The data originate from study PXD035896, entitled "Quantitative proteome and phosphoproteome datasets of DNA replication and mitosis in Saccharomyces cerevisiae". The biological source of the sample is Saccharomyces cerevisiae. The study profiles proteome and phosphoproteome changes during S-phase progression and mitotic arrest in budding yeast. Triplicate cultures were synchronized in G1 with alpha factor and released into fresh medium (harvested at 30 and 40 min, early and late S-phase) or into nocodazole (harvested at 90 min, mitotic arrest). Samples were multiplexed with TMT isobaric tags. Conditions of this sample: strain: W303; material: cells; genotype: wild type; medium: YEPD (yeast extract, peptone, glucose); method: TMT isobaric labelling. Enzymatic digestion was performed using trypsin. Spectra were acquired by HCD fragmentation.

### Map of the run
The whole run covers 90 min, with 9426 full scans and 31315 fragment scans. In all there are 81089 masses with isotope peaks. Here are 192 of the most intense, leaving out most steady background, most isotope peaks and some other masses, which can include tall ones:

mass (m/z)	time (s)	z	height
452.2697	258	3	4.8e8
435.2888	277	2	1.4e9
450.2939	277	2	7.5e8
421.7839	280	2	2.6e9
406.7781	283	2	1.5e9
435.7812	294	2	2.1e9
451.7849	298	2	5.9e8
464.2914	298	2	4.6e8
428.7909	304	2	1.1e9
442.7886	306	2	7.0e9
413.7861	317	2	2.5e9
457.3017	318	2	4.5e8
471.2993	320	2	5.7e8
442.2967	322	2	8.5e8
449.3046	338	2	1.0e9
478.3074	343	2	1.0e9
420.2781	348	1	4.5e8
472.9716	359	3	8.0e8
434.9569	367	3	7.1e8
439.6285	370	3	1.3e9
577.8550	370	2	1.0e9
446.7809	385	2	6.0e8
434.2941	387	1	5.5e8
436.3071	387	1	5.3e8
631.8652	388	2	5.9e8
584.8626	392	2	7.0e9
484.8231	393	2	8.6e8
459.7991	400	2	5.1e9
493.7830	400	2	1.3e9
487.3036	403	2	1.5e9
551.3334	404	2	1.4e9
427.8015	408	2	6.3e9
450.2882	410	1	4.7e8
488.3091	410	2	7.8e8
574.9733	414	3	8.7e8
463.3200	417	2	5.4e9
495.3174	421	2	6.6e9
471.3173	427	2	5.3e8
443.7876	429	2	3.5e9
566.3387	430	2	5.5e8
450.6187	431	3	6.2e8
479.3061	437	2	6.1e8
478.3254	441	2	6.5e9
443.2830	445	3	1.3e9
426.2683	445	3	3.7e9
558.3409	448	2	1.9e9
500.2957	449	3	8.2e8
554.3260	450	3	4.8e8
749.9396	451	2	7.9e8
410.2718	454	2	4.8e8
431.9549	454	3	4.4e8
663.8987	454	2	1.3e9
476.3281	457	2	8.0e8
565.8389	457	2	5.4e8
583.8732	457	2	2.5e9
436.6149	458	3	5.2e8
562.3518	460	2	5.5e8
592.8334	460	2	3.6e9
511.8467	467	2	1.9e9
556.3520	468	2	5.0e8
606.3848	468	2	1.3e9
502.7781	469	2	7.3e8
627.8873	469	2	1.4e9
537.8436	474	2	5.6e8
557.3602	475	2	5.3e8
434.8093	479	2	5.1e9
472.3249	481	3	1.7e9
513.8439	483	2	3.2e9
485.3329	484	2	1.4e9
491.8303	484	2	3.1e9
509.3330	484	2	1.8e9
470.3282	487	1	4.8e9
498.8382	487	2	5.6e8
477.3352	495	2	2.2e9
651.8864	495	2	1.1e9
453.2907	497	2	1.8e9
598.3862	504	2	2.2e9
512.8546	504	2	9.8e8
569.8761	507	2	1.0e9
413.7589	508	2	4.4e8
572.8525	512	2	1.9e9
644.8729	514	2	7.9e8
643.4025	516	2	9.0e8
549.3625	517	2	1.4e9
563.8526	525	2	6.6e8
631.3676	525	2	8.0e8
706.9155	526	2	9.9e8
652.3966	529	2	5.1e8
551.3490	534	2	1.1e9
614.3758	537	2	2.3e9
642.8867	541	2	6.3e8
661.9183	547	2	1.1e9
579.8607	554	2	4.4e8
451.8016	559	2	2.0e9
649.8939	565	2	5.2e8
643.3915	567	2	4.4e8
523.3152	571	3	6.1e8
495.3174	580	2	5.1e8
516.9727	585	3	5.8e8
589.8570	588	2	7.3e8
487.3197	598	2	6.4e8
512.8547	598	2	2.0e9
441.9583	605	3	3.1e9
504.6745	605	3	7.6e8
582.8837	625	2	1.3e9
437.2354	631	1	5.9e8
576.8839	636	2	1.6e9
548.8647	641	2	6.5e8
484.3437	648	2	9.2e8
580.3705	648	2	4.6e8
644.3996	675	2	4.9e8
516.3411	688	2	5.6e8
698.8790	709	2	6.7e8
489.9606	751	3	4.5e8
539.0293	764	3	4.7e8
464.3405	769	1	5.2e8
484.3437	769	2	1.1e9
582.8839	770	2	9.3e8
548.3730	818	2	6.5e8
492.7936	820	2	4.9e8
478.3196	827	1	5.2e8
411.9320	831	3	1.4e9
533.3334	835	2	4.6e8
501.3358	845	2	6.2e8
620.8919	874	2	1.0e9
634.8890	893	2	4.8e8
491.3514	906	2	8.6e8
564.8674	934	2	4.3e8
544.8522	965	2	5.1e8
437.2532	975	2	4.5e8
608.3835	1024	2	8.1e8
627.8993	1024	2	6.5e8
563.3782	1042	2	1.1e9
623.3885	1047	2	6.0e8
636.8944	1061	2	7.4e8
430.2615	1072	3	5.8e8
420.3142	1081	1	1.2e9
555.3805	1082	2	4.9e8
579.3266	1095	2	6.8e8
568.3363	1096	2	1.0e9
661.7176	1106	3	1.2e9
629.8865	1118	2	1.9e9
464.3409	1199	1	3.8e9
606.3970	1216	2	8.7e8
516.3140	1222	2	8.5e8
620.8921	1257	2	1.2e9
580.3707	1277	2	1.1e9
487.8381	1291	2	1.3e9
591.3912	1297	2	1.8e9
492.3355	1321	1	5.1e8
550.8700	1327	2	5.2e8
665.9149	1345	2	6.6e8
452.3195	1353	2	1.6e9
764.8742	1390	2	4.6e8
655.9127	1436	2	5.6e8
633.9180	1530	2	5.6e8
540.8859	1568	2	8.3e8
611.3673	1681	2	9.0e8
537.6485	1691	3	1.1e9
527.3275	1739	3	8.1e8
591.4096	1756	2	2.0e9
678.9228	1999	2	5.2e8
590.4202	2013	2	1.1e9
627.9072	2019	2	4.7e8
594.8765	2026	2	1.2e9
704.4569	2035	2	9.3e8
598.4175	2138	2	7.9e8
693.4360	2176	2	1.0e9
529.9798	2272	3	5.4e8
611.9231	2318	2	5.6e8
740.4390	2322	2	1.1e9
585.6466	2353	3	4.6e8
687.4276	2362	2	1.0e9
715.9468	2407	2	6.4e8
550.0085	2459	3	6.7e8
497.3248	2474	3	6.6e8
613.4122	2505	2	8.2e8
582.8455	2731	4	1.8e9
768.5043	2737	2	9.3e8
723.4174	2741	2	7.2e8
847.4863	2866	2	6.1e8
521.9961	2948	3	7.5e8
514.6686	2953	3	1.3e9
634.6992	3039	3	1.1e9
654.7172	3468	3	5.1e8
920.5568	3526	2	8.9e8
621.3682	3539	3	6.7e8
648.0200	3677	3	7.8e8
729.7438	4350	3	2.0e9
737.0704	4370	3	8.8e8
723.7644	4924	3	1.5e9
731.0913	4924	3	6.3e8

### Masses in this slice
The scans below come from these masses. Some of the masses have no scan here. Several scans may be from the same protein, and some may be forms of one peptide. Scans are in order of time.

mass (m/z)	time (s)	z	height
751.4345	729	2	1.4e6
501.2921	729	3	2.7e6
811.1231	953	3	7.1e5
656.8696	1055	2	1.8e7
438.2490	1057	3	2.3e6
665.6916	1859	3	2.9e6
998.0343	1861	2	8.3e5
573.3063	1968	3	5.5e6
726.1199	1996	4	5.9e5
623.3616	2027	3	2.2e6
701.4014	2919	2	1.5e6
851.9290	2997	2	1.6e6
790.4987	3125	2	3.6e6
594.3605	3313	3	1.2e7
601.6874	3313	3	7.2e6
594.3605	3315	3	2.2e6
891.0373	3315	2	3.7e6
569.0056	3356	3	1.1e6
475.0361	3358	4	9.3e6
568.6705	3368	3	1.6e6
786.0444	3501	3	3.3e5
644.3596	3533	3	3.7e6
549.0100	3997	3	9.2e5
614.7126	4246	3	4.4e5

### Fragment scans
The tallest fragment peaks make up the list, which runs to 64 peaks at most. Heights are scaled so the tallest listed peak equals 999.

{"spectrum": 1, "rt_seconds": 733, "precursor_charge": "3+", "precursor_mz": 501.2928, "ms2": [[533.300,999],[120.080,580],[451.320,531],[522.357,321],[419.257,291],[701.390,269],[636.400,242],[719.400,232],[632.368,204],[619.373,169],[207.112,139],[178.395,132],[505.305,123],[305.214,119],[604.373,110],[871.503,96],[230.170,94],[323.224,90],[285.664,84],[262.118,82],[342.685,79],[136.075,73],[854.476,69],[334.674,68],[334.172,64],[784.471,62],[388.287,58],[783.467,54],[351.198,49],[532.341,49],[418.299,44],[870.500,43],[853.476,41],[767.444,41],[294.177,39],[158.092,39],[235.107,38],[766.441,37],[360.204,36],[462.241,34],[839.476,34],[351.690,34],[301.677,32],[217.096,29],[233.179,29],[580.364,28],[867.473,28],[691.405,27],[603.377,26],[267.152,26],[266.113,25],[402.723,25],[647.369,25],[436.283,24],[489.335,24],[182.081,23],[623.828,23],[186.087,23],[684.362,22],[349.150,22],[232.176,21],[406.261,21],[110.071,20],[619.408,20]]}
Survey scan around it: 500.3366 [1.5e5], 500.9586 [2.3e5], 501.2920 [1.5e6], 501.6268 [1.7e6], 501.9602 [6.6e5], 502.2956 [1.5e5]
Peptide call: (tmtpro)-NNVSFNAK(tmtpro), 99%
Source protein: Fatty acid synthase subunit beta (FAS1, P07149)
Fragment assignments: 120.080 imm(F), 158.092 internal NA-CO, 186.087 internal NA, 207.112 internal SF-CO, 217.096 internal SF-H2O, 235.107 internal SF, 262.118 internal FN, 305.214 intact tag, 349.150 internal SFN, 419.257 b1, 451.320 y1, 505.305 a2, 522.357 y2, 533.300 b2, 604.373 a3, 619.373 y3-NH3, 632.368 b3, 636.400 y3, 691.405 a4, 701.390 b4-H2O, 719.400 b4, 766.441 y4-NH3, 783.467 y4, 853.476 y5-NH3, 870.500 y5

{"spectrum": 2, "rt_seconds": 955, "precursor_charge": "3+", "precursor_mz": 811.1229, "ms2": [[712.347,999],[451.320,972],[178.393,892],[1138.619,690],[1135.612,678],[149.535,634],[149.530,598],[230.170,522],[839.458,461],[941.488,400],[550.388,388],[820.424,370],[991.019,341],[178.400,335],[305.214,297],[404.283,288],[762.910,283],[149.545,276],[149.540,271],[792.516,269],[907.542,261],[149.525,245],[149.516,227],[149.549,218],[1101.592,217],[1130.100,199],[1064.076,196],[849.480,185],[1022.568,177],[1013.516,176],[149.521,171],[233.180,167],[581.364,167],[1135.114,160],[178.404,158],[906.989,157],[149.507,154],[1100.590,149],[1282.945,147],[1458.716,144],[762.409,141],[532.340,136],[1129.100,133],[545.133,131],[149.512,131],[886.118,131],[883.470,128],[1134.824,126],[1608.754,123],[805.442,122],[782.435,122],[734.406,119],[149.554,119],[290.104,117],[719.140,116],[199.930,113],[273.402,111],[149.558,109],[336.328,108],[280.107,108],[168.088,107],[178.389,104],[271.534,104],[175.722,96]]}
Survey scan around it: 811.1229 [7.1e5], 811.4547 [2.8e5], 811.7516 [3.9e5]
Peptide call: (tmtpro)-VQSDENK(tmtpro)DDELVK(tmtpro), 99%
Source protein: Signal recognition particle subunit SRP68 (SRP68, P38687)
Fragment assignments: 305.214 intact tag, 404.283 b1, 451.320 y1, 532.340 b2, 550.388 y2, 734.406 b4, 762.910 b8(2+), 792.516 y4, 805.442 parent-NH3(3+), 820.424 b9(2+), 849.480 y9(2+), 906.989 y10(2+), 907.542 y5, 941.488 b11(2+), 991.019 b12(2+), 1022.568 y6

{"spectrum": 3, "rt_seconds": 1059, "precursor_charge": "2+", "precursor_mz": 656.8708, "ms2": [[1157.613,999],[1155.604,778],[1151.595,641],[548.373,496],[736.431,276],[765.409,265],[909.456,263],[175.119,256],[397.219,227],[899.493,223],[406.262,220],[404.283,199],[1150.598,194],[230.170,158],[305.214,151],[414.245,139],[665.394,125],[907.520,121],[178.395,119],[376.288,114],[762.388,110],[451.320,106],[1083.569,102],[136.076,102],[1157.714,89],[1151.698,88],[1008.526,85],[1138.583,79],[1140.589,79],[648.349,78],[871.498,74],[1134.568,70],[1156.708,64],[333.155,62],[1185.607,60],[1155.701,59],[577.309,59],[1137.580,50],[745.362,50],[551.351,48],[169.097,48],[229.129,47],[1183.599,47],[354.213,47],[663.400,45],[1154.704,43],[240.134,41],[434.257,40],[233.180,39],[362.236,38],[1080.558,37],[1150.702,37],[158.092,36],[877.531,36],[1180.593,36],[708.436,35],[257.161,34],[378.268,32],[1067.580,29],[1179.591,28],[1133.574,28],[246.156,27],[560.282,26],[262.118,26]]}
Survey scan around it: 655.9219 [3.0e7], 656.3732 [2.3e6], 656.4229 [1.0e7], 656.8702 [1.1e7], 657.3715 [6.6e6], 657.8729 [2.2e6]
Peptide call: (tmtpro)-VFNAYPAAR, 99%
Source protein: Fatty acid synthase subunit beta (FAS1, P07149)
Fragment assignments: 136.076 imm(Y), 158.092 y1-NH3, 175.119 y1, 229.129 y2-NH3, 240.134 internal PAA, 246.156 y2, 305.214 intact tag, 333.155 internal FNA, 376.288 a1, 397.219 y4-NH3, 404.283 b1, 414.245 y4, 551.351 b2, 560.282 y5-NH3, 577.309 y5, 648.349 y6, 665.394 b3, 708.436 a4, 736.431 b4, 745.362 y7-NH3, 762.388 y7, 871.498 a5, 899.493 b5, 909.456 y8, 1067.580 b7

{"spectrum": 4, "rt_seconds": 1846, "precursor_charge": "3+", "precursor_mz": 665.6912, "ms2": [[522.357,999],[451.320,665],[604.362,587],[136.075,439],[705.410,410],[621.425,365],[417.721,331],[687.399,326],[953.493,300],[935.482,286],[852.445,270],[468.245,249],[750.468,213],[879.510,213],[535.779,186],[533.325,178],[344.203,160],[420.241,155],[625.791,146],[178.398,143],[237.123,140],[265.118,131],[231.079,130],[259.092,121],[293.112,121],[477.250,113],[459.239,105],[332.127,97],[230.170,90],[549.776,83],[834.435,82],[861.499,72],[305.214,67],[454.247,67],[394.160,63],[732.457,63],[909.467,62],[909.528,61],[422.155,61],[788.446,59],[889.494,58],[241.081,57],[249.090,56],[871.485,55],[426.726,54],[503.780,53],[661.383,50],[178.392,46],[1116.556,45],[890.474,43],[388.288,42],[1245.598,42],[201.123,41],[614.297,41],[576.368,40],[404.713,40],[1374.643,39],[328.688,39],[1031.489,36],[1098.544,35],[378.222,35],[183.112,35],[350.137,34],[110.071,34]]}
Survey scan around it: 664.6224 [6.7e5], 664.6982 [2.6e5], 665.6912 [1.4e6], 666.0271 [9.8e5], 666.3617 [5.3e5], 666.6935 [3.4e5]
Peptide call: (tmtpro)-DLATM(ox)TYEEVAK(tmtpro), 99%
Source protein: Fatty acid synthase subunit beta (FAS1, P07149)
Fragment assignments: 136.075 imm(Y), 231.079 internal TM(ox)-H2O, 237.123 internal TY-CO, 241.081 internal EE-H2O, 249.090 internal TM(ox), 259.092 internal EE, 265.118 internal TY, 293.112 internal YE, 305.214 intact tag, 332.127 internal TM(ox)T-H2O, 350.137 internal TM(ox)T, 394.160 internal TYE, 420.241 b1, 422.155 internal YEE, 451.320 y1, 522.357 y2, 533.325 b2, 576.368 a3, 604.362 b3, 621.425 y3, 687.399 b4-H2O, 705.410 b4, 732.457 y4-H2O, 750.468 y4, 788.446 b5-CH4SO, 834.435 b5-H2O, 852.445 b5, 861.499 y5-H2O, 879.510 y5, 889.494 b6-CH4SO, 935.482 b6-H2O, 953.493 b6, 1098.544 b7-H2O, 1116.556 b7, 1245.598 b8, 1374.643 b9

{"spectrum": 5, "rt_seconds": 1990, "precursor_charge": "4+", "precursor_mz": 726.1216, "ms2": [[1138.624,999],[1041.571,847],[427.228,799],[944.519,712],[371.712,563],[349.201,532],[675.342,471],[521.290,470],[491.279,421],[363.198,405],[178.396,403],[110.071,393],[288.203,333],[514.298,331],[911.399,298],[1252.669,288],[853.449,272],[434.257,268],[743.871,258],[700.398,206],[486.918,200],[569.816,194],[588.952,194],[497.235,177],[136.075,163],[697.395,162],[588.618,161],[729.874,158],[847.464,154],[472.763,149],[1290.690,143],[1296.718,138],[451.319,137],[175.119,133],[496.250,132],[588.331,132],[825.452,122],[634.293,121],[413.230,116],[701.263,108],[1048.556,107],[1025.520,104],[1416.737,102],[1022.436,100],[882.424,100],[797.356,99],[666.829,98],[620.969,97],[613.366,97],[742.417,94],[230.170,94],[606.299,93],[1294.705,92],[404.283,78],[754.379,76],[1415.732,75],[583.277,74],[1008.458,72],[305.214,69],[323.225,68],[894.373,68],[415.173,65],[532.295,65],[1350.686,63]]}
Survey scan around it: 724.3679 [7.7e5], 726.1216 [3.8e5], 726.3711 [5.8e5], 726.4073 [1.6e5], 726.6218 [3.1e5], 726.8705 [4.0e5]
Peptide call: (tmtpro)-EGPHQPIGNDHYNPPPFSVPEIR, 99%
Source protein: Protein INO2 (INO2, P26798)
Fragment assignments: 110.071 imm(H), 136.075 imm(Y), 175.119 y1, 288.203 y2, 305.214 intact tag, 363.198 b4(2+), 415.173 internal HYN, 427.228 b5(2+), 434.257 b1, 472.763 y8(2+), 491.279 b2, 496.250 b11(3+), 497.235 internal PIGND, 514.298 y4, 521.290 y9(2+), 532.295 b7(2+), 569.816 y10(2+), 588.331 b3, 588.618 b13(3+), 588.952 b13(3+)+i, 613.366 y5, 620.969 b14(3+), 634.293 internal PIGNDH, 666.829 b10-NH3(2+), 675.342 b10(2+), 700.398 y6, 743.871 b11(2+), 825.452 a5, 847.464 y7, 853.449 b5, 882.424 b13(2+), 944.519 y8, 1041.571 y9, 1138.624 y10, 1252.669 y11, 1415.732 y12, 1416.737 y12+i

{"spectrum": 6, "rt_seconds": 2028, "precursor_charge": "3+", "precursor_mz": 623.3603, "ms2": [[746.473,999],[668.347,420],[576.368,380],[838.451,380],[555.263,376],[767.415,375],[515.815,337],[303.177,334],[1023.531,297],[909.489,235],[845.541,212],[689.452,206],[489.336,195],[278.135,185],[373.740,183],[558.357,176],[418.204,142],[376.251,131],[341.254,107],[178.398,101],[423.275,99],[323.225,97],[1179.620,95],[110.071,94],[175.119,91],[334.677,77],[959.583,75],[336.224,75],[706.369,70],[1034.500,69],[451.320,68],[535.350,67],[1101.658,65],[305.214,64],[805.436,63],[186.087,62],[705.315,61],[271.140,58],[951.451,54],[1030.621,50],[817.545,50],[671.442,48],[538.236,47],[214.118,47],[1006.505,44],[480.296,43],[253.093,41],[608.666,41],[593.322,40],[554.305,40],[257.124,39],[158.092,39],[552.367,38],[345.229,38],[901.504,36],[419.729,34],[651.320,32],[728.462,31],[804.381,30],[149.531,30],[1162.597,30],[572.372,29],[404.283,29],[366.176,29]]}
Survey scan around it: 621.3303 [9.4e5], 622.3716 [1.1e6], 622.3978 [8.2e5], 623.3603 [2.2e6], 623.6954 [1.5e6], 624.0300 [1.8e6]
Peptide call: (tmtpro)-AISLGVNAAVIHDAGR, 99%
Source protein: Peptidyl-tRNA hydrolase 2 (PTH2, P34222)
Fragment assignments: 110.071 imm(H), 158.092 y1-NH3, 175.119 y1, 186.087 internal NA, 214.118 internal VN, 253.093 internal HD, 257.124 internal NAA, 271.140 internal GVN, 278.135 y5(2+), 303.177 y3, 305.214 intact tag, 334.677 y6(2+), 366.176 internal IHD, 376.251 b1, 418.204 y4, 419.729 y8(2+), 489.336 b2, 538.236 y5-NH3, 555.263 y5, 558.357 b3-H2O, 576.368 b3, 651.320 y6-NH3, 668.347 y6, 671.442 b4-H2O, 689.452 b4, 728.462 b5-H2O, 746.473 b5, 767.415 y7, 817.545 a6, 838.451 y8, 845.541 b6, 909.489 y9, 959.583 b7, 1006.505 y10-NH3, 1023.531 y10, 1030.621 b8, 1101.658 b9, 1162.597 y12-NH3, 1179.620 y12

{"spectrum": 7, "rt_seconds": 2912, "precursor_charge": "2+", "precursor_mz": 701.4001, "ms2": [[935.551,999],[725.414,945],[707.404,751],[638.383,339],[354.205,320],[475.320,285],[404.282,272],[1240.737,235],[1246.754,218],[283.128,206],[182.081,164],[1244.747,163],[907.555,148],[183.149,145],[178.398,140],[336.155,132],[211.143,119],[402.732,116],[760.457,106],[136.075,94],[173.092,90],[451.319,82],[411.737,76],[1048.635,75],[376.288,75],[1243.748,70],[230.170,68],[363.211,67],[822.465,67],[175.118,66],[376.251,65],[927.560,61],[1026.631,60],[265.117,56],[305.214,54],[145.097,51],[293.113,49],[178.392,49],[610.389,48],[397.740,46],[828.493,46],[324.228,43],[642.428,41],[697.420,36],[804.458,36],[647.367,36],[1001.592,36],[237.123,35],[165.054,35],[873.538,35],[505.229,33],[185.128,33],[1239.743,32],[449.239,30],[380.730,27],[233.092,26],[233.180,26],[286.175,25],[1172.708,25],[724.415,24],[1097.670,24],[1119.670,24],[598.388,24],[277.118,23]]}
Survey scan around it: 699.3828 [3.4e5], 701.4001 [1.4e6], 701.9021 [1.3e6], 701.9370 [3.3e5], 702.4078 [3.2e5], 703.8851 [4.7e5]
Peptide call: (tmtpro)-VAYSPIIATY, 99%
Source protein: Signal recognition particle subunit SRP68 (SRP68, P38687)
Fragment assignments: 136.075 imm(Y), 145.097 internal AT-CO, 173.092 internal AT, 182.081 y1, 183.149 internal PI-CO, 185.128 internal IA, 211.143 internal PI, 265.117 y2-H2O, 283.128 y2, 286.175 internal IAT, 305.214 intact tag, 324.228 internal PII, 336.155 y3-H2O, 376.288 a1, 404.282 b1, 449.239 y4-H2O, 475.320 b2, 610.389 a3, 638.383 b3, 697.420 a4, 707.404 b4-H2O, 725.414 b4, 804.458 b5-H2O, 822.465 b5, 907.555 a6, 935.551 b6, 1048.635 b7, 1119.670 b8

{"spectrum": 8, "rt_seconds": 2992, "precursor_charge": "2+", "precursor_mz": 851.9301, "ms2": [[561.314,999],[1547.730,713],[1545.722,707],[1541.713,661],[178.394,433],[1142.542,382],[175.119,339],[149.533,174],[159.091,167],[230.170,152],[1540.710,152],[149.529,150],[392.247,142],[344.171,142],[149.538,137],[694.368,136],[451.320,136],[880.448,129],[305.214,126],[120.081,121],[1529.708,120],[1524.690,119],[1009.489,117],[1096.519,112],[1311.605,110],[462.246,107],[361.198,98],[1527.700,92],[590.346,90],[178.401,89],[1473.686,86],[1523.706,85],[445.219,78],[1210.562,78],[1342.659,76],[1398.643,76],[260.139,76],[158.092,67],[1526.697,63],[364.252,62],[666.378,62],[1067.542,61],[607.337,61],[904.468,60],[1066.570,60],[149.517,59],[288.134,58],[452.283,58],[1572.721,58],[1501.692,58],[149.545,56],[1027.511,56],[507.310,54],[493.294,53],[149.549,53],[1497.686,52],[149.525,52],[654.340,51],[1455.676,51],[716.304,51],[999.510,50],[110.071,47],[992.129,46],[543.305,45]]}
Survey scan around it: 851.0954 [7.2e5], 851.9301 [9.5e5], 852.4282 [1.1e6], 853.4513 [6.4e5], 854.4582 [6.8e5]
Peptide call: (tmtpro)-STNSWFDVTWR, 99%
Source protein: Fatty acid synthase subunit beta (FAS1, P07149)
Fragment assignments: 120.081 imm(F), 158.092 y1-NH3, 159.091 imm(W), 175.119 y1, 305.214 intact tag, 344.171 y2-NH3, 361.198 y2, 364.252 a1, 392.247 b1, 445.219 y3-NH3, 462.246 y3, 493.294 b2, 543.305 y4-H2O, 561.314 y4, 607.337 b3, 666.378 a4, 694.368 b4, 880.448 b5, 1009.489 y7, 1027.511 b6, 1096.519 y8, 1142.542 b7, 1210.562 y9, 1311.605 y10, 1342.659 b9

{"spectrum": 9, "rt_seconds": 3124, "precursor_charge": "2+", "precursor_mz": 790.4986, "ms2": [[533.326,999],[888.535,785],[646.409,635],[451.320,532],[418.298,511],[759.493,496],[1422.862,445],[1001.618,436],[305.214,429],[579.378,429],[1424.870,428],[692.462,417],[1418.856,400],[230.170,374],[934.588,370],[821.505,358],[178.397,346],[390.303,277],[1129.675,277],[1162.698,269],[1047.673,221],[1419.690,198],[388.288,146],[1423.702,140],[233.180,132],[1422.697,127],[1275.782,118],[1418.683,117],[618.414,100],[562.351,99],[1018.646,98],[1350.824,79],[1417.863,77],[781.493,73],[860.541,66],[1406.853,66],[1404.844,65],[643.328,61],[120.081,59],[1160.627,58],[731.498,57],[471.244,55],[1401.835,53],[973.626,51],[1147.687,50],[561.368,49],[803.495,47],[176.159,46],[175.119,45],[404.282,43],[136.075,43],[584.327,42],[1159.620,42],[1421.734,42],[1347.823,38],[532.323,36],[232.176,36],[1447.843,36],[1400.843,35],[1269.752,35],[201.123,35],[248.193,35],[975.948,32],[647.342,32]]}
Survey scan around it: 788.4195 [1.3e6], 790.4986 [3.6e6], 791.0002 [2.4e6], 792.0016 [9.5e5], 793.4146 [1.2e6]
Peptide call: (tmtpro)-IDIIELQK(tmtpro), 99%
Source protein: Fatty acid synthase subunit beta (FAS1, P07149)
Fragment assignments: 305.214 intact tag, 390.303 a1, 418.298 b1, 451.320 y1, 471.244 internal DIIE, 533.326 b2, 561.368 y2-H2O, 562.351 y2-NH3, 579.378 y2, 618.414 a3, 646.409 b3, 692.462 y3, 731.498 a4, 759.493 b4, 781.493 parent-H2O(2+), 803.495 y4-H2O, 821.505 y4, 860.541 a5, 888.535 b5, 934.588 y5, 973.626 a6, 1001.618 b6, 1047.673 y6, 1129.675 b7, 1162.698 y7

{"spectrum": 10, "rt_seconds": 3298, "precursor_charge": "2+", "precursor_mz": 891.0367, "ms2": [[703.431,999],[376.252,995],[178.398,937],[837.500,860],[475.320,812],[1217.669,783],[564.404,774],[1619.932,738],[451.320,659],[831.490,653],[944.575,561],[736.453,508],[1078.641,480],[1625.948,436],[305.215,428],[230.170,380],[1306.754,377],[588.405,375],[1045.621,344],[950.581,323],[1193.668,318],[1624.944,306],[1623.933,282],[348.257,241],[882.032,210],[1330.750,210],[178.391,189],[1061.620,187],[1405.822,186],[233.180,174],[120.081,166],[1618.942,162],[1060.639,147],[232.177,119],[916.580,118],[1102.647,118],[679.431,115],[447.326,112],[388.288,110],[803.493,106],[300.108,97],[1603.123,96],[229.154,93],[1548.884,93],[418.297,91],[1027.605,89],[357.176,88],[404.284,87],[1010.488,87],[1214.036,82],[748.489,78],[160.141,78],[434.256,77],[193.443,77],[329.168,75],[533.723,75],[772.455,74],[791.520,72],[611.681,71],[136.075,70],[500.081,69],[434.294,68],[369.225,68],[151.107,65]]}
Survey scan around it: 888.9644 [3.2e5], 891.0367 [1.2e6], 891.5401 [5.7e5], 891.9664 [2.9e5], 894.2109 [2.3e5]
Peptide call: (tmtpro)-AVLDQITGDLK(tmtpro), 99%
Source protein: Peptidyl-tRNA hydrolase 2 (PTH2, P34222)
Fragment assignments: 305.215 intact tag, 348.257 a1, 357.176 internal LDQ, 376.252 b1, 434.294 y1-NH3, 447.326 a2, 451.320 y1, 475.320 b2, 564.404 y2, 588.405 b3, 679.431 y3, 703.431 b4, 736.453 y4, 803.493 a5, 831.490 b5, 837.500 y5, 882.032 parent-H2O(2+), 916.580 a6, 944.575 b6, 950.581 y6, 1027.605 b7-H2O, 1045.621 b7, 1060.639 y7-H2O, 1061.620 y7-NH3, 1078.641 y7, 1102.647 b8, 1193.668 y8, 1217.669 b9, 1306.754 y9, 1330.750 b10, 1405.822 y10

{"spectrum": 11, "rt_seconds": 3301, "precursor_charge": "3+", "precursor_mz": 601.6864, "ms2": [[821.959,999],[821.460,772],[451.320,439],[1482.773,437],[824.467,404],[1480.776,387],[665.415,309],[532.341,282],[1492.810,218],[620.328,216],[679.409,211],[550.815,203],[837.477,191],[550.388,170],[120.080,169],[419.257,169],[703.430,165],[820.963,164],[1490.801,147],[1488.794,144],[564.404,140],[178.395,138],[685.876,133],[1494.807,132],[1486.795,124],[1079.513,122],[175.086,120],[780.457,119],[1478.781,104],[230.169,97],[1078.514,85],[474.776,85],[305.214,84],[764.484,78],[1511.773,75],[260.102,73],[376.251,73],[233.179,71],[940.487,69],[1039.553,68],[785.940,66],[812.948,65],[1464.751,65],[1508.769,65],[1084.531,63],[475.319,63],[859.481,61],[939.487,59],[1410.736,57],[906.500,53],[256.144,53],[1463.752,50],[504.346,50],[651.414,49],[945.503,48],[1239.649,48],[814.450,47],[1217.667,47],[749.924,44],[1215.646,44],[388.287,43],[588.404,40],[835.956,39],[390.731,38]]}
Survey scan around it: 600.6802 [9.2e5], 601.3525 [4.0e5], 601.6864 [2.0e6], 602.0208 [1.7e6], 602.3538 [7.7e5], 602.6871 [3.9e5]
Peptide call: (tmtpro)-AVLDQITGDLK(tmtpro) and a sodium ion in place of a proton (+21.982 Da), position not fixed by the fragments, 40%
Source protein: Peptidyl-tRNA hydrolase 2 (PTH2, P34222), if the peptide is right
Fragment assignments: 305.214 intact tag, 376.251 b1, 451.320 y1, 475.319 b2, 550.815 y7(2+), 564.404 y2, 588.404 b3, 703.430 b4, 859.481 y5, 1215.646 y8, 1239.649 b9

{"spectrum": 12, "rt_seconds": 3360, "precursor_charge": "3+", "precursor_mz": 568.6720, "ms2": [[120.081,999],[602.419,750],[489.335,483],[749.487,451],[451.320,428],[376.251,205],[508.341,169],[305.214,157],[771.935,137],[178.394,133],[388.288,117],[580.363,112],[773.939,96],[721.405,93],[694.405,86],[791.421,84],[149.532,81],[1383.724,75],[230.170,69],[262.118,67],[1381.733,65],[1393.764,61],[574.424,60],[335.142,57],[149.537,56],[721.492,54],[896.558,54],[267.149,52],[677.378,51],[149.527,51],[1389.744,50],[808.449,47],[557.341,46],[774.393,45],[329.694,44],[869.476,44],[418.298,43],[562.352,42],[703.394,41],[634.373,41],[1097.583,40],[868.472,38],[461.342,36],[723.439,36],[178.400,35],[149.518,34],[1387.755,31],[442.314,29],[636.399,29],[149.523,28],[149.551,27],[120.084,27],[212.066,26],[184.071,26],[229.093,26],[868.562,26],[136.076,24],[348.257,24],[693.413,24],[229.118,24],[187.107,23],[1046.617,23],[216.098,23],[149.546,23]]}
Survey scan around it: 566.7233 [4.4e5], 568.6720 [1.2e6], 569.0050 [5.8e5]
Peptide call: (tmtpro)-ALLFFNNEK(tmtpro), 99%
Source protein: 26S proteasome regulatory subunit RPN12 (RPN12, P32496)
Fragment assignments: 120.081 imm(F), 229.093 internal NN, 262.118 internal FN, 305.214 intact tag, 348.257 a1, 376.251 b1, 451.320 y1, 461.342 a2, 489.335 b2, 562.352 y2-H2O, 574.424 a3, 580.363 y2, 602.419 b3, 677.378 y3-NH3, 694.405 y3, 721.492 a4, 749.487 b4, 791.421 y4-NH3, 808.449 y4, 868.562 a5, 896.558 b5

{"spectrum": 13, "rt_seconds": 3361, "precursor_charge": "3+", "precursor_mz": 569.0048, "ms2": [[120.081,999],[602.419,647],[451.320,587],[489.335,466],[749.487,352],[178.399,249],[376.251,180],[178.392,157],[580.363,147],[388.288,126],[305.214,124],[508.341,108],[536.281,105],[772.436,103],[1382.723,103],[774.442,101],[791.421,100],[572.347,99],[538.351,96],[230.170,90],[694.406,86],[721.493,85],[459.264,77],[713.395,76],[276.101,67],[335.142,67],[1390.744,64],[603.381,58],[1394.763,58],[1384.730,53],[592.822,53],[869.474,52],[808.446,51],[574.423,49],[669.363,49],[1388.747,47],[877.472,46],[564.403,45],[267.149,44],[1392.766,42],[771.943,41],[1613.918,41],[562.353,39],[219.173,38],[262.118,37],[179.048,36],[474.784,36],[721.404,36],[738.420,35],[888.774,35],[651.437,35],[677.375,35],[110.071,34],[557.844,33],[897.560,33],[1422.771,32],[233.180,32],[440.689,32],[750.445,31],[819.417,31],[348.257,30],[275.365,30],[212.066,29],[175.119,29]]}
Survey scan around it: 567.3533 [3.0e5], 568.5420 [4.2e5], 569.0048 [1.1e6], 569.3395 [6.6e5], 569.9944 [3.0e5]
Peptide call: (tmtpro)-ALLFFNNEK(tmtpro) via the M+1 peak, 99%
Source protein: 26S proteasome regulatory subunit RPN12 (RPN12, P32496)
Fragment assignments: 120.081 imm(F), 262.118 internal FN, 305.214 intact tag, 348.257 a1, 376.251 b1, 451.320 y1, 489.335 b2, 562.353 y2-H2O, 574.423 a3, 580.363 y2, 602.419 b3, 677.375 y3-NH3, 694.406 y3, 721.493 a4, 749.487 b4, 791.421 y4-NH3, 808.446 y4

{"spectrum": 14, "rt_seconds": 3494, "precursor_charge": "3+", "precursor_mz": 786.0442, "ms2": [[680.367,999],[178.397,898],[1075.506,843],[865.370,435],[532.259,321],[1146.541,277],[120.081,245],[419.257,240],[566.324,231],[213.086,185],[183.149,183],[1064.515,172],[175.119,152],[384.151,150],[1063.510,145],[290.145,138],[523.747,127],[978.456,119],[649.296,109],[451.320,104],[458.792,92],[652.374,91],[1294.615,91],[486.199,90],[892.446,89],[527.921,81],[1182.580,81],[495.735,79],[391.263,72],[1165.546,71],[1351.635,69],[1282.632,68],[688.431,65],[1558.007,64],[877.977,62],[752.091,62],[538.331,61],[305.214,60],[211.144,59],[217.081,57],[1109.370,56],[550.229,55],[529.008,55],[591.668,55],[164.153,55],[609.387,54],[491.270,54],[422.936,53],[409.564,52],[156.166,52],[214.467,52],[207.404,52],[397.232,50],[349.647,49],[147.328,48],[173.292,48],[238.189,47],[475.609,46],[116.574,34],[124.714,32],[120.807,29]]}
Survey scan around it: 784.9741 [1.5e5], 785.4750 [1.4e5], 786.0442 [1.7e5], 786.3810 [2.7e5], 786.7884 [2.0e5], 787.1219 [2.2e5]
Peptide call: (tmtpro)-NFNPDNGFAPISEVMEDR, 99%
Source protein: Fatty acid synthase subunit beta (FAS1, P07149)
Fragment assignments: 120.081 imm(F), 175.119 y1, 183.149 internal PI-CO, 211.144 internal PI, 213.086 internal PD, 217.081 internal SE, 290.145 y2, 305.214 intact tag, 384.151 internal PDNG, 391.263 a1, 419.257 b1, 538.331 a2, 550.229 y4, 566.324 b2, 649.296 y5, 652.374 a3, 680.367 b3, 865.370 y7, 892.446 b5, 978.456 y8, 1063.510 b7, 1064.515 b7+i, 1075.506 y9, 1146.541 y10

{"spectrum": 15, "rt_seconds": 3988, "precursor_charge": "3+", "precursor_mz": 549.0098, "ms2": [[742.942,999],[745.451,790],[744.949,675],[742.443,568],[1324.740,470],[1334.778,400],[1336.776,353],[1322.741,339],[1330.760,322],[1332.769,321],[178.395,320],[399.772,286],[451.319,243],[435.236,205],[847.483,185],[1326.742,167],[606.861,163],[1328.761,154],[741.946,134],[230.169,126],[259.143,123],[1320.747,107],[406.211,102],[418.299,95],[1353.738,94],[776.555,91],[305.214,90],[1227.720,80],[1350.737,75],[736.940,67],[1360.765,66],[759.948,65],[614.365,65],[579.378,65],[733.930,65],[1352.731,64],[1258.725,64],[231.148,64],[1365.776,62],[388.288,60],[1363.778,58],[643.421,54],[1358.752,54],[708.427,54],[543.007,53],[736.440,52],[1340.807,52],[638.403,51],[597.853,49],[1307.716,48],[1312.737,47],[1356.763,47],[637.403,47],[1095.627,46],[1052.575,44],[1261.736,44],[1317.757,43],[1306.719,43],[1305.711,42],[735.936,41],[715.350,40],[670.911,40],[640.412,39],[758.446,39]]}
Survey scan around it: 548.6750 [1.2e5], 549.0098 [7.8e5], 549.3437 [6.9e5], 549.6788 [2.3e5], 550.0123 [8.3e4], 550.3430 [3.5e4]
Peptide call: no peptide assigned

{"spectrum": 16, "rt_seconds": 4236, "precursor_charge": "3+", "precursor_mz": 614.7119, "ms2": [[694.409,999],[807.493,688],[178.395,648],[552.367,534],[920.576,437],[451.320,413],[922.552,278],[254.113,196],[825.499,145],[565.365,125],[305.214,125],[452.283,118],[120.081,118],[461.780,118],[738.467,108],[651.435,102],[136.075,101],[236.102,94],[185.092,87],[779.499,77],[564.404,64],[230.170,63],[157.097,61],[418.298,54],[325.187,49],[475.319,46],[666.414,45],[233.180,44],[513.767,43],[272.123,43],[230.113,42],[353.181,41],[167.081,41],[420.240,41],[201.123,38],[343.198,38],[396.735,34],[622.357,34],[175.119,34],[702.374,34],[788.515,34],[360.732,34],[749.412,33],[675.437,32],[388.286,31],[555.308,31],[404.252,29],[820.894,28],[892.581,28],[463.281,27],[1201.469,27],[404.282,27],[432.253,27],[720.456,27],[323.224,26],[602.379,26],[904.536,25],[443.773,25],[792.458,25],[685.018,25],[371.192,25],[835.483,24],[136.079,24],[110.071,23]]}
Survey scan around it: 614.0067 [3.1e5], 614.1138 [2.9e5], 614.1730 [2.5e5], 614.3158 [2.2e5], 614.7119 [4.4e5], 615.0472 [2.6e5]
Peptide call: (tmtpro)-FLEILPSSVTK(tmtpro), 99%
Source protein: Sulfite reductase [NADPH] subunit beta (MET5, P47169)
Fragment assignments: 120.081 imm(F), 157.097 internal PS-CO, 167.081 internal PS-H2O, 185.092 internal PS, 201.123 internal VT, 254.113 internal PSS-H2O, 272.123 internal PSS, 305.214 intact tag, 360.732 y4-H2O(2+), 371.192 internal PSSV, 404.252 y5-H2O(2+), 451.320 y1, 452.283 b1, 461.780 y6(2+), 552.367 y2, 565.365 b2, 651.435 y3, 666.414 a3, 694.409 b3, 720.456 y4-H2O, 738.467 y4, 779.499 a4, 807.493 b4, 825.499 y5, 892.581 a5, 904.536 y6-H2O, 920.576 b5, 922.552 y6

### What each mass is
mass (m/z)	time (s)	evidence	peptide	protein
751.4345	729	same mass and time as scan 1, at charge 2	(tmtpro)-NNVSFNAK(tmtpro)	FAS1
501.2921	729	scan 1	(tmtpro)-NNVSFNAK(tmtpro)	FAS1
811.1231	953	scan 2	(tmtpro)-VQSDENK(tmtpro)DDELVK(tmtpro)	SRP68
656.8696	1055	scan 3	(tmtpro)-VFNAYPAAR	FAS1
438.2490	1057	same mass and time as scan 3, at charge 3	(tmtpro)-VFNAYPAAR	FAS1
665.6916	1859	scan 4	(tmtpro)-DLATM(ox)TYEEVAK(tmtpro)	FAS1
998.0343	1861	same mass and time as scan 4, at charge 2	(tmtpro)-DLATM(ox)TYEEVAK(tmtpro)	FAS1
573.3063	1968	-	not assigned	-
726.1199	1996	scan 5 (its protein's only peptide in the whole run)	(tmtpro)-EGPHQPIGNDHYNPPPFSVPEIR	INO2 (rests on one peptide)
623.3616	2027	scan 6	(tmtpro)-AISLGVNAAVIHDAGR	PTH2
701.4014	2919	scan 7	(tmtpro)-VAYSPIIATY	SRP68
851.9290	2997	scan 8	(tmtpro)-STNSWFDVTWR	FAS1
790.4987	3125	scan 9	(tmtpro)-IDIIELQK(tmtpro)	FAS1
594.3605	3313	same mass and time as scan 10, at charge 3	(tmtpro)-AVLDQITGDLK(tmtpro)	PTH2
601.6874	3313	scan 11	(tmtpro)-AVLDQITGDLK(tmtpro) + a sodium ion in place of a proton (+21.982 Da) (site open) (only a guess)	PTH2, if the peptide is right
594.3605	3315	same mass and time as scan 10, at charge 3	(tmtpro)-AVLDQITGDLK(tmtpro)	PTH2
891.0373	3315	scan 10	(tmtpro)-AVLDQITGDLK(tmtpro)	PTH2
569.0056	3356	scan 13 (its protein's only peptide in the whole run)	(tmtpro)-ALLFFNNEK(tmtpro) via the M+1 peak	RPN12 (rests on one peptide)
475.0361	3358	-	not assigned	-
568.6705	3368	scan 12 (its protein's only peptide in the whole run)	(tmtpro)-ALLFFNNEK(tmtpro)	RPN12 (rests on one peptide)
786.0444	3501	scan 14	(tmtpro)-NFNPDNGFAPISEVMEDR	FAS1
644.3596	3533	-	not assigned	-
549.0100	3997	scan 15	not assigned	-
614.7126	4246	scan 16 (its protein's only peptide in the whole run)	(tmtpro)-FLEILPSSVTK(tmtpro)	MET5 (rests on one peptide)

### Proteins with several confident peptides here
- Scans 1, 3, 4, 8, 9 and 14: 6 peptides of Fatty acid synthase subunit beta (FAS1, P07149). These scans cover residues 446-453, 913-924, 934-944, 983-991, 1241-1258 and 1922-1929 of its 2051 residues.
- Scans 2 and 7: 2 peptides of Signal recognition particle subunit SRP68 (SRP68, P38687). These scans cover residues 2-11 and 223-235 of its 599 residues.
- Scans 6 and 10: 2 peptides of Peptidyl-tRNA hydrolase 2 (PTH2, P34222). These scans cover residues 162-177 and 196-206 of its 208 residues. Scan 11 may belong here too.